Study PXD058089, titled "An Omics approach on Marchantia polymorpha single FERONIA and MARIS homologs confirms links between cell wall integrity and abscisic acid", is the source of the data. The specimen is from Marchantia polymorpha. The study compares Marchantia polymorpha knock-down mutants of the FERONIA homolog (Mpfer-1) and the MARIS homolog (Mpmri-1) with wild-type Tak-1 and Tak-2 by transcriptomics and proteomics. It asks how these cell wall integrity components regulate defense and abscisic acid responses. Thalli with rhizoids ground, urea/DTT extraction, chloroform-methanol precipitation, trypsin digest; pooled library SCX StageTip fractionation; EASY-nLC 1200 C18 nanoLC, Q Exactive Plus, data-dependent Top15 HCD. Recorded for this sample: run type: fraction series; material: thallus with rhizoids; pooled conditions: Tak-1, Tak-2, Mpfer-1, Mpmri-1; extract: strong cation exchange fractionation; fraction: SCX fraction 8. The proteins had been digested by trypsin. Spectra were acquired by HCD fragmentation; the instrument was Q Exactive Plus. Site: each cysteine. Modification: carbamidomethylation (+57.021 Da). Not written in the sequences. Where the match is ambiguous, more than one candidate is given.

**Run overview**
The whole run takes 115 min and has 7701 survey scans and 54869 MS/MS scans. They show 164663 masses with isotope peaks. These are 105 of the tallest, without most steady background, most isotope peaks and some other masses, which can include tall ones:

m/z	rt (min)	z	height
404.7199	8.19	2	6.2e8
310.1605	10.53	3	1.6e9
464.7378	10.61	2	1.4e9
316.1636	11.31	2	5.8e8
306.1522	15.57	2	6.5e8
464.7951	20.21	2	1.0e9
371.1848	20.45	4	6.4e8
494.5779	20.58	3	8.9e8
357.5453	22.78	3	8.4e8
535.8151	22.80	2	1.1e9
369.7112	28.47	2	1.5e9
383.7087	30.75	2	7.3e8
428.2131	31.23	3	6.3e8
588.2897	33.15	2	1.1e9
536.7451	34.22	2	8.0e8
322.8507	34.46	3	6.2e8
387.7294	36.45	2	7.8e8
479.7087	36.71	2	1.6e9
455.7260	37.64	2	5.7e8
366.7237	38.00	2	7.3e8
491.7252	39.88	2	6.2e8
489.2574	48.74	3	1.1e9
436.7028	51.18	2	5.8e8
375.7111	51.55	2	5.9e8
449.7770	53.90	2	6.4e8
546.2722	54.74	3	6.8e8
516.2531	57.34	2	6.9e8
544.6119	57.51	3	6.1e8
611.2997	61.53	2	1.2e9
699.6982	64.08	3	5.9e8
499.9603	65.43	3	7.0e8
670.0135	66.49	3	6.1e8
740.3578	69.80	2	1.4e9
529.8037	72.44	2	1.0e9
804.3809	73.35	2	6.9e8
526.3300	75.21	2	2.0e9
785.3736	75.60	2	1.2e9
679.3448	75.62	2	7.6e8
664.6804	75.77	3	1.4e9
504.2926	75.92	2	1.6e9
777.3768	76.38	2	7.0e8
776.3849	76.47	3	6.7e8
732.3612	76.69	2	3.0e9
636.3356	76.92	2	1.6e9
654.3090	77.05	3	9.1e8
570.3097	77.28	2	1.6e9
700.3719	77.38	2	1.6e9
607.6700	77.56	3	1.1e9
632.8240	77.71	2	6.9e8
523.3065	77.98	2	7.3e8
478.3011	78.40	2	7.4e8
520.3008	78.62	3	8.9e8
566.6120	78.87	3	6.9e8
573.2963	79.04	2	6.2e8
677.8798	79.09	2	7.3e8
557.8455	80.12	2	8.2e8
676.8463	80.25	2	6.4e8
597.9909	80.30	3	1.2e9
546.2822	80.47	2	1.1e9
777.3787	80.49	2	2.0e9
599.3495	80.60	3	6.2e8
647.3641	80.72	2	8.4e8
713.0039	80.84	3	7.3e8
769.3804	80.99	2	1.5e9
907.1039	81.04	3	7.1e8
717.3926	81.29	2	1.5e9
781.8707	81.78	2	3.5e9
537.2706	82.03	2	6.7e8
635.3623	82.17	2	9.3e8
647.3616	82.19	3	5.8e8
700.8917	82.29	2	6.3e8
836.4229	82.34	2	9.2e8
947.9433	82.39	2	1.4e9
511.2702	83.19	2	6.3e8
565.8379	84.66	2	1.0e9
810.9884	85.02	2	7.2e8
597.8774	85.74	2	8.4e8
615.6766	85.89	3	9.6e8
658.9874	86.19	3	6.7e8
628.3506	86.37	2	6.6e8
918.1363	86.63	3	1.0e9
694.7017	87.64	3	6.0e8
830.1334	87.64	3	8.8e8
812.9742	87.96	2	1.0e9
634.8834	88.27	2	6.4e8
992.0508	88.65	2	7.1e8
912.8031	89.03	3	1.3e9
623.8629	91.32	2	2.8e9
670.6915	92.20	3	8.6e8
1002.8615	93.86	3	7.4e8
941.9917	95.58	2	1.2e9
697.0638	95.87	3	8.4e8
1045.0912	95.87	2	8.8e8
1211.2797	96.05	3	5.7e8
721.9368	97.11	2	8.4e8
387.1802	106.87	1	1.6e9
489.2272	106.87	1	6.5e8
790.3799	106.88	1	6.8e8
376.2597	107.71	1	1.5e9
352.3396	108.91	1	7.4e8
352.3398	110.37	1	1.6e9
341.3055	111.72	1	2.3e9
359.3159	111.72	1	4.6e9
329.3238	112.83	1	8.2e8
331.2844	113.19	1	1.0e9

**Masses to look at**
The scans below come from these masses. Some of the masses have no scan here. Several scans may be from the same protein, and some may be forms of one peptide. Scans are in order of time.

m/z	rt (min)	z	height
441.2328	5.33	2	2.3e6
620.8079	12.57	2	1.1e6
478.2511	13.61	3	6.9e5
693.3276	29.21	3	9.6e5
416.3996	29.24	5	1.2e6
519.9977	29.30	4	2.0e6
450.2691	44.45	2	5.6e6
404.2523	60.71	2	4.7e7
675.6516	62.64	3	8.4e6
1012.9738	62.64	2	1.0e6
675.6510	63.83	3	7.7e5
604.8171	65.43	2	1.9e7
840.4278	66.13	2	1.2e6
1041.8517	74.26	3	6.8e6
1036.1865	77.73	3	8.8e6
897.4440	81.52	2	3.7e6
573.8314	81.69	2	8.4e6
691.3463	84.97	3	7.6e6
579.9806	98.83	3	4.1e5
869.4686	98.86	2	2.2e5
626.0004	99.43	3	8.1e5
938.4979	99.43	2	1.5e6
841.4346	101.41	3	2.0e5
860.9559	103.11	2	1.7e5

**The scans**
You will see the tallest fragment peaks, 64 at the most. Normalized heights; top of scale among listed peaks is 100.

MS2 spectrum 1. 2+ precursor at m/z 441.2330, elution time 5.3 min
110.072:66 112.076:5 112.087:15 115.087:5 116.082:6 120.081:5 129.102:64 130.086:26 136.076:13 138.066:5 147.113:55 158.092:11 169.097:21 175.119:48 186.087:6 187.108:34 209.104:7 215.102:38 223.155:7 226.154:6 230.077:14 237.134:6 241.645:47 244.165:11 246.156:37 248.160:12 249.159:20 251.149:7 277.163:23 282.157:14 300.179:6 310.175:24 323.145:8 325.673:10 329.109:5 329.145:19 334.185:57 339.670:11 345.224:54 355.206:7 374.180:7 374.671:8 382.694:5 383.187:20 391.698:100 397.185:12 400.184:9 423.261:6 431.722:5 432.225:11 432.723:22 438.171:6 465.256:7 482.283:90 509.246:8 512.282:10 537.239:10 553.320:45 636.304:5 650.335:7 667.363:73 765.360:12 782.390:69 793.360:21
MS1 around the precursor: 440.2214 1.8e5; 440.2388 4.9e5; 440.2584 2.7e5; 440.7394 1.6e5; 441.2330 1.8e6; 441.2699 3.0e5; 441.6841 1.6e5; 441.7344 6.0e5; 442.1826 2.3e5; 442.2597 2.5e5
Peak labels: 175.119 (y(1) +R), 246.156 (y(2) +A), 345.224 (y(3) +V), 482.283 (y(4) +H), 241.645 (y(4)^2+), 553.320 (y(5) +A), 277.163 (y(5)^2+), 667.363 (y(6) +N), 334.185 (y(6)^2+), 782.390 (y(7) +D), 391.698 (y(7)^2+), 215.102 (b(2) +VD), 329.145 (b(3) +N), 400.184 (b(4) +A), 537.239 (b(5) +H), 636.304 (b(6) +V), 158.092 (y(1)-NH3), 465.256 (y(4)-NH3), 650.335 (y(6)-NH3), 325.673 (y(6)-NH3^2+), 765.360 (y(7)-NH3), 382.694 (y(7)-H2O^2+), 383.187 (y(7)-NH3^2+), 187.108 (a(2)), 509.246 (a(5)), 432.225 (p-H2O^2+), 432.723 (p-NH3^2+), 186.087 (int(NA)), 209.104 (int(AH)), 230.077 (int(DN)), 237.134 (int(HV)), 323.145 (int(NAH)), 438.171 (int(DNAH)), 110.072 (Imm-H), 112.087 (Imm-R-NH3)
Sequence: VDNAHVAR, probability 0.99

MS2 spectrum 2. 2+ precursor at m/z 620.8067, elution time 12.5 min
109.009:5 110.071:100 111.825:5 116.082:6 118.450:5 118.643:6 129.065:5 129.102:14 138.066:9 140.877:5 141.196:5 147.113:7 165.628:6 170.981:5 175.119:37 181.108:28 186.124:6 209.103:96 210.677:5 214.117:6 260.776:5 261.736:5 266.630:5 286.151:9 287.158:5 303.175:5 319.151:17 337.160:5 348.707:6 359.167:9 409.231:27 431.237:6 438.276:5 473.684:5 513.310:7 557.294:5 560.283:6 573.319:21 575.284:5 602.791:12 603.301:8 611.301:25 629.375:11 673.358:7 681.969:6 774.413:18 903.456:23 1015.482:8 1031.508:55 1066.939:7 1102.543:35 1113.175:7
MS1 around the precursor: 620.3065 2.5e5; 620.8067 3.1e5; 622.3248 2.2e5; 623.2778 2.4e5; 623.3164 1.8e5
Peak labels: 175.119 (y(1) +R), 303.175 (y(2) +Q), 431.237 (y(3) +Q), 560.283 (y(4) +E), 673.358 (y(5) +L), 774.413 (y(6) +T), 903.456 (y(7) +E), 1031.508 (y(8) +Q), 1102.543 (y(9) +A), 209.103 (b(2) +HA), 337.160 (b(3) +Q), 286.151 (y(2)-NH3), 319.151 (b(3)-H2O), 181.108 (a(2)), 611.301 (p-H2O^2+), 110.071 (Imm-H)
Sequence: HAQETLEQQR at M+1, probability 0.99

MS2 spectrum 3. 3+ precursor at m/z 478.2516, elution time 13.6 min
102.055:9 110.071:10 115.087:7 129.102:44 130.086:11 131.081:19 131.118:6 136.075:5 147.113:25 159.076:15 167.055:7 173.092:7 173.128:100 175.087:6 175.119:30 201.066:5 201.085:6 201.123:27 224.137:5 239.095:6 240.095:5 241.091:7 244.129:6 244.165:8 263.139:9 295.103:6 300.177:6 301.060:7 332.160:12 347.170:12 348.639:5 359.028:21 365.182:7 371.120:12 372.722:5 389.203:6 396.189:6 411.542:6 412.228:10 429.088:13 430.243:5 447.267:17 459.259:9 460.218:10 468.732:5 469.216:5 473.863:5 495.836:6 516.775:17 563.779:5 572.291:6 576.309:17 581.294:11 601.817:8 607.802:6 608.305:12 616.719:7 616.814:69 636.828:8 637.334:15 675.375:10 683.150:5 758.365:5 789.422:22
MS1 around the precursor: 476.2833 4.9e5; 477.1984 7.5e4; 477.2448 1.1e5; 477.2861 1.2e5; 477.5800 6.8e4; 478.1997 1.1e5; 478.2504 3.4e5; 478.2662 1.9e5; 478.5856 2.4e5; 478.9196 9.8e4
Peak labels: 175.119 (y(1) +R), 447.267 (y(4) +GSK), 224.137 (y(4)^2+), 576.309 (y(5) +E), 675.375 (y(6) +V), 789.422 (y(7) +N), 459.259 (y(8)^2+ +K), 516.775 (y(9)^2+ +D), 581.294 (y(10)^2+ +E), 616.814 (y(11)^2+ +A), 411.542 (y(11)^3+), 201.123 (b(2) +SL), 758.365 (b(7)), 430.243 (y(4)-NH3), 572.291 (y(10)-H2O^2+), 607.802 (y(11)-H2O^2+), 608.305 (y(11)-NH3^2+), 173.128 (a(2)), 244.165 (a(3)), 173.092 (int(AE-CO)), 201.085 (int(AE)), 244.129 (int(DK)), 102.055 (Imm-E)
Sequence: SLAEDKNVEGSKR, probability 0.99

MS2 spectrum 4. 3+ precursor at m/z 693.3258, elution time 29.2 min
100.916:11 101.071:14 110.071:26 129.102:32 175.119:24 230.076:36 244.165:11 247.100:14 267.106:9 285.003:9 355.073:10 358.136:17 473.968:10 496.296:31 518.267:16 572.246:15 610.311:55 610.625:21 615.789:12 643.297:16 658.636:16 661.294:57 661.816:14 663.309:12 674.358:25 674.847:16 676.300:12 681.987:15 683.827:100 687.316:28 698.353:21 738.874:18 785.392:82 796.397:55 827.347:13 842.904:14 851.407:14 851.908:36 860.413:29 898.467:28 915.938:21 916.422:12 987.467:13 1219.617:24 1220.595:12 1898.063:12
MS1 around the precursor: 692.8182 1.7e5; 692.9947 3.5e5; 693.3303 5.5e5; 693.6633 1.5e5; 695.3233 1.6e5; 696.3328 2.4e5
Peak labels: 175.119 (y(1) +R), 496.296 (y(4) +AHL), 698.353 (y(6) +SD), 785.392 (y(7) +S), 898.467 (y(8) +L), 518.267 (y(9)^2+ +H), 1219.617 (y(11) +PS), 610.311 (y(11)^2+), 674.358 (y(12)^2+ +K), 738.874 (y(13)^2+ +E), 796.397 (y(14)^2+ +D), 860.413 (y(15)^2+ +Q), 230.076 (b(2) +DN), 358.136 (b(3) +Q), 851.407 (y(15)-H2O^2+), 851.908 (y(15)-NH3^2+), 915.938 (y(16)-NH3^2+), 687.316 (p-NH3^3+), 101.071 (Imm-Q), 110.071 (Imm-H)
Sequence: DNQQDEKPSHLSSDAHLR at M+1, probability 0.95

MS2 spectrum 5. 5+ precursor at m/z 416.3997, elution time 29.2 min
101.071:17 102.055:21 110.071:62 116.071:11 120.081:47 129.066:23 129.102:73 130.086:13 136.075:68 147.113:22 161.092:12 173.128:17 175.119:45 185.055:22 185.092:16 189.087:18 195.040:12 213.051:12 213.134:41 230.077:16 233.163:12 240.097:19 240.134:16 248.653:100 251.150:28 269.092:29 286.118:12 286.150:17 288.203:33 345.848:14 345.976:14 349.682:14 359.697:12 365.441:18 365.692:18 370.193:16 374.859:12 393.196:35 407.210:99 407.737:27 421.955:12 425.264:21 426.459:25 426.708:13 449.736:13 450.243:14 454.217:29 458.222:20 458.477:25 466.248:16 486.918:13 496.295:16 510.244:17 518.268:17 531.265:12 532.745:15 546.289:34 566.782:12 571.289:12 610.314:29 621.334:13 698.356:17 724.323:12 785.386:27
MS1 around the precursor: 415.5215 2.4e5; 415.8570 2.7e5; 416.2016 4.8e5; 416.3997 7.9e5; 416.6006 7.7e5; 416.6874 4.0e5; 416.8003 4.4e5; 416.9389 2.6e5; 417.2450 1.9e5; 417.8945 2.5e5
Peak labels: 175.119 (y(1) +R), 288.203 (y(2) +L), 425.264 (y(3) +H), 213.134 (y(3)^2+), 496.295 (y(4) +A), 248.653 (y(4)^2+), 698.356 (y(6) +SD), 349.682 (y(6)^2+), 785.386 (y(7) +S), 393.196 (y(7)^2+), 449.736 (y(8)^2+ +L), 518.268 (y(9)^2+ +H), 345.848 (y(9)^3+), 374.859 (y(10)^3+ +S), 610.314 (y(11)^2+ +P), 407.210 (y(11)^3+), 531.265 (y(14)^3+ +DEK), 230.077 (b(2) +DN), 213.051 (b(2)-NH3), 185.092 (int(PS)), 251.150 (int(HL)), 450.243 (int(KPSH)), 101.071 (Imm-Q), 102.055 (Imm-E), 110.071 (Imm-H)
Sequence: DNQQDEKPSHLSSDAHLR at M+1, probability 0.98

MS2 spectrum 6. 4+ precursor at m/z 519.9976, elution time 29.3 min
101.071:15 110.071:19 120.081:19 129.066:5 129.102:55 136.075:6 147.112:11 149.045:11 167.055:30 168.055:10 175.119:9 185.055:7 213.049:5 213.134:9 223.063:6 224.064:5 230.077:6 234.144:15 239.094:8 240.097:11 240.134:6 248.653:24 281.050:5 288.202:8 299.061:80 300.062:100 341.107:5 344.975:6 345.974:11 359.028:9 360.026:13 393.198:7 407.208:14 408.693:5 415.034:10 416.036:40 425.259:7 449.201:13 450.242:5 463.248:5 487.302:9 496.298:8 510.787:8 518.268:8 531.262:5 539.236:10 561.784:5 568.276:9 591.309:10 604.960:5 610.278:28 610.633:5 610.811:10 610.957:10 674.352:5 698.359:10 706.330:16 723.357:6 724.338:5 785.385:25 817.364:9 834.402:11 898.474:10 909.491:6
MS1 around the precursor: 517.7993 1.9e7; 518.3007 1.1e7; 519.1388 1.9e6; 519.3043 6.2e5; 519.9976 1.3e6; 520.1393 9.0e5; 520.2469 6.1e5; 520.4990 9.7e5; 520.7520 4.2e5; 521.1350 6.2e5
Peak labels: 175.119 (y(1) +R), 288.202 (y(2) +L), 425.259 (y(3) +H), 213.134 (y(3)^2+), 496.298 (y(4) +A), 248.653 (y(4)^2+), 698.359 (y(6) +SD), 785.385 (y(7) +S), 393.198 (y(7)^2+), 898.474 (y(8) +L), 518.268 (y(9)^2+ +H), 561.784 (y(10)^2+ +S), 407.208 (y(11)^3+ +P), 674.352 (y(12)^2+ +K), 531.262 (y(14)^3+ +DE), 230.077 (b(2) +DN), 213.049 (b(2)-NH3), 341.107 (b(3)-NH3), 450.242 (int(KPSH)), 101.071 (Imm-Q), 110.071 (Imm-H)
Sequence: DNQQDEKPSHLSSDAHLR, probability 0.99

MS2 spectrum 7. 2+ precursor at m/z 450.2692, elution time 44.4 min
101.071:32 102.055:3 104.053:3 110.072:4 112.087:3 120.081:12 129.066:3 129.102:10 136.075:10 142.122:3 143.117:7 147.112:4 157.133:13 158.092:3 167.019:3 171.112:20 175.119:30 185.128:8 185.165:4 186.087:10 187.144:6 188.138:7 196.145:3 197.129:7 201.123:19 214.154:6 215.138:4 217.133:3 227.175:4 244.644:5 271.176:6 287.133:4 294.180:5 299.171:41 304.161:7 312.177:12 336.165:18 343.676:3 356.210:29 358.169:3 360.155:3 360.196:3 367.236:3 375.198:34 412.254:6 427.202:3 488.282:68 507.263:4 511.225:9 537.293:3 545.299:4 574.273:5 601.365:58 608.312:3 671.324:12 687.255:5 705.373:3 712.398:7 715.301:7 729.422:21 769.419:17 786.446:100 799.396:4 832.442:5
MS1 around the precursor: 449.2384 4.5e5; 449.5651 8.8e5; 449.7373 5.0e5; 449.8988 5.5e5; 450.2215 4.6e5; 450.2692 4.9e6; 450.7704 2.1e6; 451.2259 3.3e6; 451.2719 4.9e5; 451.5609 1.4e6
Peak labels: 175.119 (y(1) +R), 304.161 (y(2) +E), 375.198 (y(3) +A), 488.282 (y(4) +L), 244.644 (y(4)^2+), 601.365 (y(5) +I), 729.422 (y(6) +Q), 786.446 (y(7) +G), 171.112 (b(2) +IG), 299.171 (b(3) +Q), 412.254 (b(4) +I), 158.092 (y(1)-NH3), 287.133 (y(2)-NH3), 358.169 (y(3)-NH3), 712.398 (y(6)-NH3), 356.210 (y(6)-H2O^2+), 769.419 (y(7)-NH3), 143.117 (a(2)), 271.176 (a(3)), 157.133 (int(LA-CO)), 185.128 (int(LA)), 186.087 (int(GQ)), 227.175 (int(IL)), 101.071 (Imm-Q), 102.055 (Imm-E), 112.087 (Imm-R-NH3)
Sequence: IGQILAER, probability 0.99

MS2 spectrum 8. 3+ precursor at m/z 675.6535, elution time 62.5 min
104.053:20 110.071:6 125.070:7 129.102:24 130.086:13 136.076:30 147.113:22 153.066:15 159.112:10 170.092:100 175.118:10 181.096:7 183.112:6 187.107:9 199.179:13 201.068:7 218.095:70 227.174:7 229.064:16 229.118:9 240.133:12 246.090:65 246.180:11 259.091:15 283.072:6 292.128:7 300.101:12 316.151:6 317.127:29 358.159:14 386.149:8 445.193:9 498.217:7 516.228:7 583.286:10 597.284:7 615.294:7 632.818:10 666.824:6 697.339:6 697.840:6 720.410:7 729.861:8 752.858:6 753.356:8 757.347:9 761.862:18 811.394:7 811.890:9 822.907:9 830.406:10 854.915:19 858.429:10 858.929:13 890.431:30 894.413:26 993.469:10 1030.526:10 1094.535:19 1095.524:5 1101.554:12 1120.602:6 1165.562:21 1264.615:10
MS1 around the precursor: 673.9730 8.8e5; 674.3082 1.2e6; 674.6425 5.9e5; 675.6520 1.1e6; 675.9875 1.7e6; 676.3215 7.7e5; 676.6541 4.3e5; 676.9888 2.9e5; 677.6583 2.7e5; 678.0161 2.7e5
Peak labels: 147.113 (y(1) +K), 246.180 (y(2) +V), 757.347 (y(6)), 894.413 (y(7) +H), 993.469 (y(8) +V), 1094.535 (y(9) +T), 1165.562 (y(10) +A), 583.286 (y(10)^2+), 1264.615 (y(11) +V), 632.818 (y(11)^2+), 697.339 (y(12)^2+ +E), 761.862 (y(13)^2+ +E), 811.394 (y(14)^2+ +V), 854.915 (y(15)^2+ +S), 890.431 (y(16)^2+ +A), 246.090 (b(2) +NM), 317.127 (b(3) +A), 129.102 (y(1)-H2O), 130.086 (y(1)-NH3), 1030.526 (y(9)-CH4SO), 729.861 (y(13)-CH4SO^2+), 752.858 (y(13)-H2O^2+), 753.356 (y(13)-NH3^2+), 822.907 (y(15)-CH4SO^2+), 858.429 (y(16)-CH4SO^2+), 229.064 (b(2)-NH3), 300.101 (b(3)-NH3), 386.149 (b(4)-H2O), 218.095 (a(2)), 159.112 (int(SV-CO)), 187.107 (int(SV)), 229.118 (int(VE)), 259.091 (int(EE)), 316.151 (int(SVE)), 358.159 (int(VEE)), 445.193 (int(SVEE)), 104.053 (Imm-M), 110.071 (Imm-H), 136.076 (Imm-Y), 697.840 (y(12)^2+ isotope), 811.890 (y(14)^2+ isotope), 858.929 (y(16)-CH4SO^2+ isotope)
Sequence: NMASVEEVATVHNM[Oxidation]SYVK, probability 0.99

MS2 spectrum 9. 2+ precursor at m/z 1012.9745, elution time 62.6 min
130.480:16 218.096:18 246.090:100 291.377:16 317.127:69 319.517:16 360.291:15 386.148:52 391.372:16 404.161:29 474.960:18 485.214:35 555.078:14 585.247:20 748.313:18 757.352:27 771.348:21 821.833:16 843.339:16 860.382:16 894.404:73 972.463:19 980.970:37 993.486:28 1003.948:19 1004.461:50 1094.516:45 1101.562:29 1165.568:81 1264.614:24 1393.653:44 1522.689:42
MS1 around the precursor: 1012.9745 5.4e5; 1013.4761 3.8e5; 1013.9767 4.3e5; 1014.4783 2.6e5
Same neutral mass as scan 8, in a different charge state and at about the same time. Shared peaks include that scan's b(2), b(3), y(6), y(7), y(8), y(9), y(10) and y(11).
Peak labels: 757.352 (y(6)), 894.404 (y(7) +H), 993.486 (y(8) +V), 1094.516 (y(9) +T), 1165.568 (y(10) +A), 1264.614 (y(11) +V), 1393.653 (y(12) +E), 246.090 (b(2) +NM), 317.127 (b(3) +A), 404.161 (b(4) +S), 860.382 (b(8)), 1101.562 (y(10)-CH4SO), 386.148 (b(4)-H2O), 485.214 (b(5)-H2O), 843.339 (b(8)-NH3), 218.096 (a(2)), 980.970 (p-CH4SO^2+), 1004.461 (p-NH3^2+)
Sequence: NMASVEEVATVHNM[Oxidation]SYVK, probability 0.99

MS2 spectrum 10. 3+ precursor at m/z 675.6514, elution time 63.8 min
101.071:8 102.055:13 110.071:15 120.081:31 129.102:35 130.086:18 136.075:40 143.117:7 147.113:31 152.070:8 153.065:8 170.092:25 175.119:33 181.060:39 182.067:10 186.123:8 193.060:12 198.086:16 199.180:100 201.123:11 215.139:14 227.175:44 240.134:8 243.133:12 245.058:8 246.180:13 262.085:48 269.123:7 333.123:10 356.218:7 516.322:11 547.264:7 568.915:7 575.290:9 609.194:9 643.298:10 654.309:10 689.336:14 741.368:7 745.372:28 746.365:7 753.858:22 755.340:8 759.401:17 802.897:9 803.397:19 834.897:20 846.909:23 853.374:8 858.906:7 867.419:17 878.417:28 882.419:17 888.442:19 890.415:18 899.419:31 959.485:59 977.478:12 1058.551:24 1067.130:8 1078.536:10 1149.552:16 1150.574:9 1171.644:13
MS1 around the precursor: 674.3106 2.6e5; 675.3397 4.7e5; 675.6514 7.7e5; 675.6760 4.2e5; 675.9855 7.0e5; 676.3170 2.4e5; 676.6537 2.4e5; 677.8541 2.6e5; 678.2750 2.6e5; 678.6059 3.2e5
Peak labels: 147.113 (y(1) +K), 246.180 (y(2) +V), 741.368 (y(6)), 878.417 (y(7) +H), 977.478 (y(8) +V), 1078.536 (y(9) +T), 1149.552 (y(10) +A), 575.290 (y(10)^2+), 689.336 (y(12)^2+ +EV), 753.858 (y(13)^2+ +E), 803.397 (y(14)^2+ +V), 846.909 (y(15)^2+ +S), 882.419 (y(16)^2+ +A), 262.085 (b(2) +NM[Oxidation]), 333.123 (b(3) +A), 129.102 (y(1)-H2O), 130.086 (y(1)-NH3), 959.485 (y(8)-H2O), 198.086 (b(2)-CH4SO), 245.058 (b(2)-NH3), 269.123 (b(3)-CH4SO), 102.055 (Imm-E), 110.071 (Imm-H), 136.075 (Imm-Y)
Sequence: NM[Oxidation]ASVEEVATVHNMSYVK, probability 0.99

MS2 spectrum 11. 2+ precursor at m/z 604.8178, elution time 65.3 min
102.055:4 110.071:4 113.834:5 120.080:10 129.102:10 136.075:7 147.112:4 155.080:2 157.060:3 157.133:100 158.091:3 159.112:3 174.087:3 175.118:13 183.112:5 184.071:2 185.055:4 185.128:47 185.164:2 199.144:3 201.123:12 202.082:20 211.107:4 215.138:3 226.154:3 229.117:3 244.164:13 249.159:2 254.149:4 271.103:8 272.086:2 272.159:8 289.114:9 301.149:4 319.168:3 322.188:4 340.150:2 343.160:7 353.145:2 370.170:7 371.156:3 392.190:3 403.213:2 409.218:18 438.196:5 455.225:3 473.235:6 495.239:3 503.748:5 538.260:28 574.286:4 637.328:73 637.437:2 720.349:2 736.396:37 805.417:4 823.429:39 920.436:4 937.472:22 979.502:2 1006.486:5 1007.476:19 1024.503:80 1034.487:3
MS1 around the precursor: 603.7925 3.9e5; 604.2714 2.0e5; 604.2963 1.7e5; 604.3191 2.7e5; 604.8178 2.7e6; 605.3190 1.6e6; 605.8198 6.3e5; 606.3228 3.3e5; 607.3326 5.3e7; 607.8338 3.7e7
Peak labels: 175.118 (y(1) +R), 322.188 (y(2) +F), 409.218 (y(3) +S), 538.260 (y(4) +E), 637.328 (y(5) +V), 319.168 (y(5)^2+), 736.396 (y(6) +V), 823.429 (y(7) +S), 937.472 (y(8) +N), 1024.503 (y(9) +S), 185.128 (b(2) +AL), 272.159 (b(3) +S), 473.235 (b(5) +NS), 158.091 (y(1)-NH3), 392.190 (y(3)-NH3), 805.417 (y(7)-H2O), 403.213 (y(7)-H2O^2+), 920.436 (y(8)-NH3), 1006.486 (y(9)-H2O), 1007.476 (y(9)-NH3), 503.748 (y(9)-H2O^2+), 254.149 (b(3)-H2O), 455.225 (b(5)-H2O), 157.133 (a(2)), 244.164 (a(3)), 174.087 (int(SN-CO)), 183.112 (int(LS-H2O)), 184.071 (int(SN-H2O)), 199.144 (int(VV)), 201.123 (int(LS)), 202.082 (int(SN)), 211.107 (int(VE-H2O)), 229.117 (int(VE)), 271.103 (int(SNS-H2O)), 289.114 (int(SNS)), 301.149 (int(NSV)), 102.055 (Imm-E), 120.080 (Imm-F)
Sequence: ALSNSVVESFR, probability 0.99

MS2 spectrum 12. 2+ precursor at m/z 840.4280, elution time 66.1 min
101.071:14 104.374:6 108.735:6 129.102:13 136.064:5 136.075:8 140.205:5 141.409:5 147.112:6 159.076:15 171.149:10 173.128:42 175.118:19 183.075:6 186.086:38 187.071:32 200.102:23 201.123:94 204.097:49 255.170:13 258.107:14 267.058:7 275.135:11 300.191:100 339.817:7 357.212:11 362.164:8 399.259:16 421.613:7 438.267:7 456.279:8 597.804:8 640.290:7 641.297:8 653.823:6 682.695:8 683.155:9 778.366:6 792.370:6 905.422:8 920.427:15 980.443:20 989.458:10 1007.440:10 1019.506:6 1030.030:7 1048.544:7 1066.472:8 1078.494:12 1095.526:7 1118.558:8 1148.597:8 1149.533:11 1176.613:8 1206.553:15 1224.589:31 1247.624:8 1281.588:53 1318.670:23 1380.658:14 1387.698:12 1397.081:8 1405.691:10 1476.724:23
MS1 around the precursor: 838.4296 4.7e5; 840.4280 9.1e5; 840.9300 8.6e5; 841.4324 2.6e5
Peak labels: 204.097 (y(2) +QG), 275.135 (y(3) +A), 362.164 (y(4) +S), 980.443 (y(11)), 1281.588 (y(14) +GPF), 641.297 (y(14)^2+), 1380.658 (y(15) +V), 201.123 (b(2) +SI), 300.191 (b(3) +V), 399.259 (b(4) +V), 456.279 (b(5) +G), 1048.544 (b(11)), 1176.613 (b(12) +Q), 1318.670 (b(14) +AA), 186.086 (y(2)-H2O), 187.071 (y(2)-NH3), 258.107 (y(3)-NH3), 1206.553 (y(13)-H2O), 438.267 (b(5)-H2O), 1387.698 (b(15)-H2O), 173.128 (a(2)), 159.076 (int(AS)), 200.102 (int(QA)), 101.071 (Imm-Q)
Sequence: SIVVGPFPHGGQAASAQG, probability 0.99

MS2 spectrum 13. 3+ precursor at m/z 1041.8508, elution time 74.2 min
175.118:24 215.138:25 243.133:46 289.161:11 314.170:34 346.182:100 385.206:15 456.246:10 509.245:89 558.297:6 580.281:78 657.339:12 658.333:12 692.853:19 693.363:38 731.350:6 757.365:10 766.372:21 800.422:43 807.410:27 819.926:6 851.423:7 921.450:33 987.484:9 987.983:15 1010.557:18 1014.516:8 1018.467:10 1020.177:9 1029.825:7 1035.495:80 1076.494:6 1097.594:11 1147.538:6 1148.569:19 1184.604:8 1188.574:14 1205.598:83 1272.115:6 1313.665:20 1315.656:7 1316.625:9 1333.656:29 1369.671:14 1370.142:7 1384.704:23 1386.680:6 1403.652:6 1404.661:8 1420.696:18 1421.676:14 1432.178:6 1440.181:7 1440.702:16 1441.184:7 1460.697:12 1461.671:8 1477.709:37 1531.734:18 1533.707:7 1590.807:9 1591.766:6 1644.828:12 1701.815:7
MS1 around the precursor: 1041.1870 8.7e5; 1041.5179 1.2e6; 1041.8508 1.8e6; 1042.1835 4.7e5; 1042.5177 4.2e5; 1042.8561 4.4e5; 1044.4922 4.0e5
Peak labels: 175.118 (y(1) +R), 289.161 (y(2) +N), 346.182 (y(3) +G), 509.245 (y(4) +Y), 580.281 (y(5) +A), 693.363 (y(6) +L), 807.410 (y(7) +N), 921.450 (y(8) +N), 1035.495 (y(9) +N), 1148.569 (y(10) +L), 1205.598 (y(11) +G), 1333.656 (y(12) +Q), 1420.696 (y(13) +S), 1477.709 (y(14) +G), 1590.807 (y(15) +L), 243.133 (b(2) +LE), 314.170 (b(3) +A), 385.206 (b(4) +A), 456.246 (b(5) +A), 800.422 (b(8) +TSR), 1010.557 (b(10) +PL), 1097.594 (b(11) +S), 1313.665 (b(13) +SE), 657.339 (b(13)^2+), 1384.704 (b(14) +A), 692.853 (b(14)^2+), 1531.734 (b(15) +M[Oxidation]), 766.372 (b(15)^2+), 1644.828 (b(16) +L), 851.423 (b(17)^2+ +G), 987.484 (b(20)^2+ +SQG), 1018.467 (y(9)-NH3), 1188.574 (y(11)-NH3), 1316.625 (y(12)-NH3), 1403.652 (y(13)-NH3), 1460.697 (y(14)-NH3), 757.365 (b(15)-H2O^2+), 215.138 (a(2)), 987.983 (b(20)^2+ isotope), 1404.661 (y(13)-NH3 isotope)
Sequence: LEAAATSRPLSSEAM[Oxidation]LGSQGLNNNLAYGNR at M+2, probability 0.99

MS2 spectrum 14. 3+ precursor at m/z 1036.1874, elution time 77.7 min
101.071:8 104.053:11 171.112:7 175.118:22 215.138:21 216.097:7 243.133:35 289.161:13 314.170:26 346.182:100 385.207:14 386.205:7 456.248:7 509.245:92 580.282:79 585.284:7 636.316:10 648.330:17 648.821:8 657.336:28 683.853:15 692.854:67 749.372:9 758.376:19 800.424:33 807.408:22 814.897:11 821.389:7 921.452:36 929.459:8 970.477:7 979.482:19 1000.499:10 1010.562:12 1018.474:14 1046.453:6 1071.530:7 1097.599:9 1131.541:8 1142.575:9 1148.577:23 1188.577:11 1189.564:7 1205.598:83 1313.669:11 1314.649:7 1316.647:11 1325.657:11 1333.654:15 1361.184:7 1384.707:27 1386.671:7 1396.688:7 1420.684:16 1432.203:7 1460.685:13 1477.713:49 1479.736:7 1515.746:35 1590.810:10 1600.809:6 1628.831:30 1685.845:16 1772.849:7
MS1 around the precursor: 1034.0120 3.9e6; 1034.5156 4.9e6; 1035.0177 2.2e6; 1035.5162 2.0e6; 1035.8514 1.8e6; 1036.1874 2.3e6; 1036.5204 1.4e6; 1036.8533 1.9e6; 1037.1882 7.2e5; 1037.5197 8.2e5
Peak labels: 175.118 (y(1) +R), 289.161 (y(2) +N), 346.182 (y(3) +G), 509.245 (y(4) +Y), 580.282 (y(5) +A), 807.408 (y(7) +NL), 921.452 (y(8) +N), 1148.577 (y(10) +LN), 1205.598 (y(11) +G), 1333.654 (y(12) +Q), 1420.684 (y(13) +S), 1477.713 (y(14) +G), 1590.810 (y(15) +L), 1325.657 (y(25)^2+), 1396.688 (y(27)^2+ +AA), 1432.203 (y(28)^2+ +A), 243.133 (b(2) +LE), 314.170 (b(3) +A), 385.207 (b(4) +A), 456.248 (b(5) +A), 800.424 (b(8) +TSR), 1010.562 (b(10) +PL), 1097.599 (b(11) +S), 1313.669 (b(13) +SE), 657.336 (b(13)^2+), 1384.707 (b(14) +A), 692.854 (b(14)^2+), 1515.746 (b(15) +M), 758.376 (b(15)^2+), 1628.831 (b(16) +L), 1685.845 (b(17) +G), 979.482 (b(20)^2+ +SQG), 1018.474 (y(9)-NH3), 1131.541 (y(10)-NH3), 1188.577 (y(11)-NH3), 1460.685 (y(14)-NH3), 648.330 (b(13)-H2O^2+), 648.821 (b(13)-NH3^2+), 683.853 (b(14)-H2O^2+), 749.372 (b(15)-H2O^2+), 970.477 (b(20)-H2O^2+), 215.138 (a(2)), 171.112 (int(LG)), 216.097 (int(SQ)), 386.205 (int(LGSQ)), 585.284 (int(PLSSEA)), 101.071 (Imm-Q), 104.053 (Imm-M)
Sequence: LEAAATSRPLSSEAMLGSQGLNNNLAYGNR at M+1, probability 0.99

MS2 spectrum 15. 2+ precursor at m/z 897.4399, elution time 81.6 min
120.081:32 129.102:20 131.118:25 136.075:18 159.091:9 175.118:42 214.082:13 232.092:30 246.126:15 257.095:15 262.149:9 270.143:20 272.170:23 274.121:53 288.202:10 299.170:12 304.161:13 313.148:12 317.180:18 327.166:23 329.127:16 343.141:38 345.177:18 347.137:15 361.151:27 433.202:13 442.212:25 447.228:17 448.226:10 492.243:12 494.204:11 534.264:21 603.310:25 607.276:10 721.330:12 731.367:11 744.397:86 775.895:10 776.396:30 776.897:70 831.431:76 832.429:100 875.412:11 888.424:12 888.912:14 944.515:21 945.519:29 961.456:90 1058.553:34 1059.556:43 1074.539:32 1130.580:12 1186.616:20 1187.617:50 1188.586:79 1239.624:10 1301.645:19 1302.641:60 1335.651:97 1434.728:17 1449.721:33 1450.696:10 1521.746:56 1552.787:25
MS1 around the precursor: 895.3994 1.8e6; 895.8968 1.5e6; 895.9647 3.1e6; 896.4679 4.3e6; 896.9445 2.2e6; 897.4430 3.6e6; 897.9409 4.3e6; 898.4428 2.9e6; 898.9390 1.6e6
Peak labels: 175.118 (y(1) +R), 262.149 (y(2) +S), 447.228 (y(4) +GQ), 534.264 (y(5) +S), 744.397 (y(7) +PL), 831.431 (y(8) +S), 944.515 (y(9) +L), 1059.556 (y(10) +N[Deamidated]), 1130.580 (y(11) +A), 1187.617 (y(12) +G), 1302.641 (y(13) +D), 1449.721 (y(14) +F), 232.092 (b(3) +SGS), 345.177 (b(4) +L), 492.243 (b(5) +F), 607.276 (b(6) +D), 214.082 (b(3)-H2O), 327.166 (b(4)-H2O), 317.180 (a(4)), 888.424 (p-H2O^2+), 888.912 (p-NH3^2+), 120.081 (Imm-F)
Sequence: SGSLFDGAN[Deamidated]LSPLSGQSR, probability 0.95

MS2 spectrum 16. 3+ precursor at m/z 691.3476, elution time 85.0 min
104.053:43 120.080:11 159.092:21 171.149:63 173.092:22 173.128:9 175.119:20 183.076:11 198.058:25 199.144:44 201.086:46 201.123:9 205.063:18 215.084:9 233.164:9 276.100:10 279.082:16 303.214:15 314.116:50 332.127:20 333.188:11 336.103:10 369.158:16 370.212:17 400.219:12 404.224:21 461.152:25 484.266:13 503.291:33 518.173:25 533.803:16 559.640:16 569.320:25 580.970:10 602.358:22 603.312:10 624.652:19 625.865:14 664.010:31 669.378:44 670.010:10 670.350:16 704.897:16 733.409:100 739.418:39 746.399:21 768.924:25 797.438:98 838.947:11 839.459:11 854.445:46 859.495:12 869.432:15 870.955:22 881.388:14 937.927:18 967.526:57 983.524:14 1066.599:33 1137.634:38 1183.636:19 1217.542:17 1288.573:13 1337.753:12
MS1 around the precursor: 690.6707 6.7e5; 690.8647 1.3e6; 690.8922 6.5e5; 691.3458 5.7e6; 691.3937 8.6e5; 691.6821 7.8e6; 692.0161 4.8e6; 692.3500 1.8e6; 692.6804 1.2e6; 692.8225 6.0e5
Peak labels: 175.119 (y(1) +R), 333.188 (y(3) +AS), 404.224 (y(4) +A), 503.291 (y(5) +V), 602.358 (y(6) +V), 739.418 (y(7) +H), 370.212 (y(7)^2+), 854.445 (y(8) +D), 967.526 (y(9) +L), 484.266 (y(9)^2+), 1066.599 (y(10) +V), 533.803 (y(10)^2+), 1137.634 (y(11) +A), 569.320 (y(11)^2+), 625.865 (y(12)^2+ +L), 1337.753 (y(13) +S), 669.378 (y(13)^2+), 704.897 (y(14)^2+ +A), 733.409 (y(15)^2+ +G), 768.924 (y(16)^2+ +A), 797.438 (y(17)^2+ +G), 870.955 (y(18)^2+ +M[Oxidation]), 580.970 (y(18)^3+), 624.652 (y(19)^3+ +M), 201.086 (b(2) +EA), 332.127 (b(3) +M), 183.076 (b(2)-H2O), 314.116 (b(3)-H2O), 461.152 (b(4)-H2O), 518.173 (b(5)-H2O), 173.092 (a(2)), 670.010 (p-CH4SO^3+), 171.149 (int(VV-CO)), 173.128 (int(SL-CO)), 199.144 (int(VV)), 201.123 (int(SL)), 205.063 (int(M[Oxidation]G)), 276.100 (int(M[Oxidation]GA)), 279.082 (int(MM[Oxidation])), 336.103 (int(MM[Oxidation]G)), 104.053 (Imm-M), 670.350 (p-CH4SO^3+ isotope)
Sequence: EAMM[Oxidation]GAGASLAVLDHVVAASR, probability 0.99

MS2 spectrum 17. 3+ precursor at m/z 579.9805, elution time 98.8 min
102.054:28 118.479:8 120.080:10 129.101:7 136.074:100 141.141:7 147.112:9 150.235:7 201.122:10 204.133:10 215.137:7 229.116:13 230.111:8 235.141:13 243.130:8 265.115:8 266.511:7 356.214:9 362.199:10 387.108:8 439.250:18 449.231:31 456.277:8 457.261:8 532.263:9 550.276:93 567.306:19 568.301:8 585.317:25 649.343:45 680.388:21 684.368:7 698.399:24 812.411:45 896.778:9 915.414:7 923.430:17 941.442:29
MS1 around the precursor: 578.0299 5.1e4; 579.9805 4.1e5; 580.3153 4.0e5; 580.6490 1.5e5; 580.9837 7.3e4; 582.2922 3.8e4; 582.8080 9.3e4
Peak labels: 147.112 (y(1) +K), 204.133 (y(2) +G), 362.199 (y(4) +GT), 449.231 (y(5) +S), 550.276 (y(6) +T), 649.343 (y(7) +V), 812.411 (y(8) +Y), 941.442 (y(9) +E), 230.111 (b(2) +QT), 456.277 (b(4) +LL), 585.317 (b(5) +E), 698.399 (b(6) +L), 129.101 (y(1)-H2O), 532.263 (y(6)-H2O), 923.430 (y(9)-H2O), 439.250 (b(4)-NH3), 567.306 (b(5)-H2O), 568.301 (b(5)-NH3), 680.388 (b(6)-H2O), 201.122 (int(VT)), 215.137 (int(TL)), 229.116 (int(VE)), 243.130 (int(LE)), 356.214 (int(LLE)), 457.261 (int(TLLE)), 102.054 (Imm-E), 136.074 (Imm-Y)
Sequence: QTLLELVEYVTSGTGK, probability 0.99

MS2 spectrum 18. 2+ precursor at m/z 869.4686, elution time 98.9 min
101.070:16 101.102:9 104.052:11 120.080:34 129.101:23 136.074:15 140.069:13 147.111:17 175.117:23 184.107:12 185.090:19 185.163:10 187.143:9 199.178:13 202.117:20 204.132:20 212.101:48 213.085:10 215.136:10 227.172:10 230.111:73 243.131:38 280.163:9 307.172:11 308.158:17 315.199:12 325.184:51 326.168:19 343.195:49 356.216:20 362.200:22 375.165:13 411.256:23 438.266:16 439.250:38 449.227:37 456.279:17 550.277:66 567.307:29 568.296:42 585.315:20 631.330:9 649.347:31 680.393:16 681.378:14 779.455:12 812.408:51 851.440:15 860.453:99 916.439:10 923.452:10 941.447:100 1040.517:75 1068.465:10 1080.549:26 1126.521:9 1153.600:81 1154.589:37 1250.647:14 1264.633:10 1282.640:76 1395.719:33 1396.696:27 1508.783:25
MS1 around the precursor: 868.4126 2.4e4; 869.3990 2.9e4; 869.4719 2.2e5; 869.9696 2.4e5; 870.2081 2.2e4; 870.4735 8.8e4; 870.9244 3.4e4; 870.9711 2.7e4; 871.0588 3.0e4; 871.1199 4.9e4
The same neutral mass as scan 17, at another charge and at about the same time. Shared peaks include scan 17's y(1), y(2), y(4), y(5), y(6), y(7), y(8) and y(9).
Peak labels: 147.111 (y(1) +K), 204.132 (y(2) +G), 362.200 (y(4) +GT), 449.227 (y(5) +S), 550.277 (y(6) +T), 649.347 (y(7) +V), 812.408 (y(8) +Y), 941.447 (y(9) +E), 1040.517 (y(10) +V), 1153.600 (y(11) +L), 1282.640 (y(12) +E), 1395.719 (y(13) +L), 230.111 (b(2) +QT), 343.195 (b(3) +L), 456.279 (b(4) +L), 585.315 (b(5) +E), 129.101 (y(1)-H2O), 631.330 (y(7)-H2O), 1264.633 (y(12)-H2O), 212.101 (b(2)-H2O), 213.085 (b(2)-NH3), 325.184 (b(3)-H2O), 326.168 (b(3)-NH3), 438.266 (b(4)-H2O), 439.250 (b(4)-NH3), 567.307 (b(5)-H2O), 568.296 (b(5)-NH3), 680.393 (b(6)-H2O), 681.378 (b(6)-NH3), 779.455 (b(7)-H2O), 101.070 (a(1)), 202.117 (a(2)), 315.199 (a(3)), 860.453 (p-H2O^2+), 187.143 (int(TL-CO)), 199.178 (int(LL-CO)), 215.136 (int(TL)), 227.172 (int(LL)), 243.131 (int(LE)), 356.216 (int(LLE)), 136.074 (Imm-Y)
Sequence: QTLLELVEYVTSGTGK, probability 0.99

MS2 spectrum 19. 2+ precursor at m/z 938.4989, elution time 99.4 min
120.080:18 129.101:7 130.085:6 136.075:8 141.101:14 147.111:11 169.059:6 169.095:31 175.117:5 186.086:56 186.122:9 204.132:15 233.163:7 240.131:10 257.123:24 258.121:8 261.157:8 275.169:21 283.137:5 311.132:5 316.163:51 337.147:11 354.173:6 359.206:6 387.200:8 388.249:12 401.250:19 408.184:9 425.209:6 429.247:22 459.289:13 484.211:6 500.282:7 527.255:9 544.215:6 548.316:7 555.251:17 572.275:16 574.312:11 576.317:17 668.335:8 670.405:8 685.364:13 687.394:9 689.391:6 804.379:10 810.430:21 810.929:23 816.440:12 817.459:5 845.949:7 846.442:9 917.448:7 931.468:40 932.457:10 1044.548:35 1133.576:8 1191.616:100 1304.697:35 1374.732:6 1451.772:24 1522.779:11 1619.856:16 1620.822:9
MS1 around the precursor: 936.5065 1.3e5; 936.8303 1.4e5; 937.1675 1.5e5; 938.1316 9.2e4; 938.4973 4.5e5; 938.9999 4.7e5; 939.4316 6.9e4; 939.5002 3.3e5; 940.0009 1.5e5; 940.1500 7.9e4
Peak labels: 147.111 (y(1) +K), 204.132 (y(2) +G), 275.169 (y(3) +A), 388.249 (y(4) +L), 459.289 (y(5) +A), 574.312 (y(6) +D), 687.394 (y(7) +I), 816.440 (y(8) +E), 931.468 (y(9) +D), 1044.548 (y(10) +I), 1191.616 (y(11) +F), 1304.697 (y(12) +I), 1451.772 (y(13) +F), 1619.856 (y(15) +PA), 810.430 (y(15)^2+), 845.949 (y(16)^2+ +A), 186.086 (b(2) +AN), 257.123 (b(3) +A), 354.173 (b(4) +P), 425.209 (b(5) +A), 572.275 (b(6) +F), 685.364 (b(7) +I), 129.101 (y(1)-H2O), 130.085 (y(1)-NH3), 186.122 (y(2)-H2O), 169.059 (b(2)-NH3), 337.147 (b(4)-NH3), 408.184 (b(5)-NH3), 555.251 (b(6)-NH3), 668.335 (b(7)-NH3), 141.101 (int(AP-CO)), 169.095 (int(AP)), 233.163 (int(FI-CO)), 240.131 (int(APA)), 261.157 (int(FI)), 283.137 (int(NAP)), 316.163 (int(PAF)), 387.200 (int(APAF)), 429.247 (int(PAFI)), 576.317 (int(PAFIF)), 120.080 (Imm-F), 810.929 (y(15)^2+ isotope)
Sequence: ANAPAFIFIDEIDALAGK, probability 0.99

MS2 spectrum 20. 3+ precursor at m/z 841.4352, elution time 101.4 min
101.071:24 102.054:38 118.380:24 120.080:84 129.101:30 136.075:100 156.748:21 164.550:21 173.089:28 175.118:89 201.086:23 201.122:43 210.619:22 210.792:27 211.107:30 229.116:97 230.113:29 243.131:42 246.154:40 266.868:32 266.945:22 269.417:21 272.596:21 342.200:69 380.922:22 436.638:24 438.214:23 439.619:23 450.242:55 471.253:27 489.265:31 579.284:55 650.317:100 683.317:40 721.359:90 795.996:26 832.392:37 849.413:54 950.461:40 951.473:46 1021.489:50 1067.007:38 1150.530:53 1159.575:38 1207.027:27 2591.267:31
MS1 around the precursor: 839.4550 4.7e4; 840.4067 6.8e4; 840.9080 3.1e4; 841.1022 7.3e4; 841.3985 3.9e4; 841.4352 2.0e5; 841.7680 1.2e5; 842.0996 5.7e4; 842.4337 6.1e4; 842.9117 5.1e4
Peak labels: 175.118 (y(1) +R), 450.242 (y(3) +FQ), 579.284 (y(4) +E), 650.317 (y(5) +A), 721.359 (y(6) +A), 849.413 (y(7) +Q), 950.461 (y(8) +T), 1021.489 (y(9) +A), 1150.530 (y(10) +E), 229.116 (b(2) +EV), 342.200 (b(3) +L), 489.265 (b(4) +F), 1159.575 (b(10)), 832.392 (y(7)-NH3), 211.107 (b(2)-H2O), 471.253 (b(4)-H2O), 102.054 (a(1)), 201.122 (a(2)), 173.089 (int(AT)), 201.086 (int(EA)), 230.113 (int(TQ)), 243.131 (int(EL)), 101.071 (Imm-Q), 120.080 (Imm-F)
Sequence: EVLFLGELEEVLEATQAAEFQR at M+1, probability 0.99

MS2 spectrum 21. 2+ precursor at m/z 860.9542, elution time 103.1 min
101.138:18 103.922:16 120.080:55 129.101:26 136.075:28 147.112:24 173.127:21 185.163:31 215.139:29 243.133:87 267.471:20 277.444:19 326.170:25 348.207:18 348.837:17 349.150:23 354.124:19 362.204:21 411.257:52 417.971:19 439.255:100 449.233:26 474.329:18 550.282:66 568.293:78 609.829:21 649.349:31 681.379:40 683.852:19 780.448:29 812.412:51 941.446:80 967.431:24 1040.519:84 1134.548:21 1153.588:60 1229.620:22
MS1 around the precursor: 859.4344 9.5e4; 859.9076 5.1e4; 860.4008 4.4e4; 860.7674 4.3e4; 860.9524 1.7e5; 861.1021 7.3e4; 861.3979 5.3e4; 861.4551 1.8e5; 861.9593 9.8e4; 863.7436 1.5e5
Against scan 17, this peptide measures about 17.03 Da lighter. Recurring here: that scan's y(1), y(4), y(5), y(6), y(7), y(8) and y(9). Moved by the same mass: scan 17's b(4) to 439.255, b(5) to 568.293, b(6) to 681.379.
Peak labels: 147.112 (y(1) +K), 362.204 (y(4) +GTG), 449.233 (y(5) +S), 550.282 (y(6) +T), 649.349 (y(7) +V), 812.412 (y(8) +Y), 941.446 (y(9) +E), 1040.519 (y(10) +V), 326.170 (b(3) +[Gln->pyro-Glu]-QTL), 439.255 (b(4) +L), 568.293 (b(5) +E), 681.379 (b(6) +L), 780.448 (b(7) +V), 129.101 (y(1)-H2O), 411.257 (a(4)), 215.139 (int(TL)), 243.133 (int(LE)), 136.075 (Imm-Y)
Sequence: [Gln->pyro-Glu]-QTLLELVEYVTSGTGK, probability 0.99

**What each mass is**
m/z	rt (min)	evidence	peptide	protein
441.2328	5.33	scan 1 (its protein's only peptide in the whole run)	VDNAHVAR	Pre-mRNA polyadenylation factor Fip1 domain-containing protein (A0AAF6BIA1) (rests on one peptide)
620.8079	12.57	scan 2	HAQETLEQQR at M+1	Tify domain-containing protein (A0AAF6ALG0)
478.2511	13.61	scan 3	SLAEDKNVEGSKR	AAA+ ATPase domain-containing protein (A0A176VWR6)
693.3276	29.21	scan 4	DNQQDEKPSHLSSDAHLR at M+1	Tify domain-containing protein (A0AAF6ALG0)
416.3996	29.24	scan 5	DNQQDEKPSHLSSDAHLR at M+1	Tify domain-containing protein (A0AAF6ALG0)
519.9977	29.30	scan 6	DNQQDEKPSHLSSDAHLR	Tify domain-containing protein (A0AAF6ALG0)
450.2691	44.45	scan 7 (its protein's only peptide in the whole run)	IGQILAER	Ribosomal protein L18 (A0A176VV22) (rests on one peptide)
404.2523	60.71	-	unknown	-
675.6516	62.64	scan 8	NMASVEEVATVHNM[Oxidation]SYVK	Histone deacetylase domain-containing protein (A0AAF6AKA0)
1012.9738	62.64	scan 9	NMASVEEVATVHNM[Oxidation]SYVK	Histone deacetylase domain-containing protein (A0AAF6AKA0)
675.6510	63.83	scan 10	NM[Oxidation]ASVEEVATVHNMSYVK	Histone deacetylase domain-containing protein (A0AAF6AKA0)
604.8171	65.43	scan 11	ALSNSVVESFR	Histone deacetylase domain-containing protein (A0AAF6AKA0)
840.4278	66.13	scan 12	SIVVGPFPHGGQAASAQG	Tify domain-containing protein (A0AAF6ALG0)
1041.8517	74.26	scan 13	LEAAATSRPLSSEAM[Oxidation]LGSQGLNNNLAYGNR at M+2	Serine/threonine protein phosphatase 2A regulatory subunit (A0AAF6AVI6)
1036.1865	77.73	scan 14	LEAAATSRPLSSEAMLGSQGLNNNLAYGNR at M+1	Serine/threonine protein phosphatase 2A regulatory subunit (A0AAF6AVI6)
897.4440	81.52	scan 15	SGSLFDGAN[Deamidated]LSPLSGQSR	Histone deacetylase domain-containing protein (A0AAF6AKA0)
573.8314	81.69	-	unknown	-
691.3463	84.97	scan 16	EAMM[Oxidation]GAGASLAVLDHVVAASR	Histone deacetylase domain-containing protein (A0AAF6AKA0)
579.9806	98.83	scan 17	QTLLELVEYVTSGTGK	Serine/threonine protein phosphatase 2A regulatory subunit (A0AAF6AVI6)
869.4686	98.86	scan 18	QTLLELVEYVTSGTGK	Serine/threonine protein phosphatase 2A regulatory subunit (A0AAF6AVI6)
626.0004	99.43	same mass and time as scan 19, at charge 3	ANAPAFIFIDEIDALAGK	AAA+ ATPase domain-containing protein (A0A176VWR6)
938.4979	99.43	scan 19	ANAPAFIFIDEIDALAGK	AAA+ ATPase domain-containing protein (A0A176VWR6)
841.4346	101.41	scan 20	EVLFLGELEEVLEATQAAEFQR at M+1	Serine/threonine protein phosphatase 2A regulatory subunit (A0AAF6AVI6)
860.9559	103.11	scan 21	[Gln->pyro-Glu]-QTLLELVEYVTSGTGK	Serine/threonine protein phosphatase 2A regulatory subunit (A0AAF6AVI6)

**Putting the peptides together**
- Scans 2, 4, 5, 6 and 12: 3 peptides of Tify domain-containing protein (Mp_1g04410, A0AAF6ALG0). These scans cover residues 145-162, 326-335 and 1053-1070 of its 1070 residues.
- Scans 3 and 19: 2 peptides of AAA+ ATPase domain-containing protein (AXG93_2016s1270, A0A176VWR6). These scans cover residues 416-428 and 661-678 of its 1090 residues.
- Scans 8, 9, 10, 11, 15 and 16: 4 peptides of Histone deacetylase domain-containing protein (Mp_1g01300, A0AAF6AKA0). These scans cover residues 70-87, 154-171, 203-223 and 413-423 of its 462 residues.
- Scans 13, 14, 17, 18, 20 and 21: 3 peptides of Serine/threonine protein phosphatase 2A regulatory subunit (Mp_1g29380, A0AAF6AVI6). These scans cover residues 154-169, 386-407 and 518-547 of its 554 residues.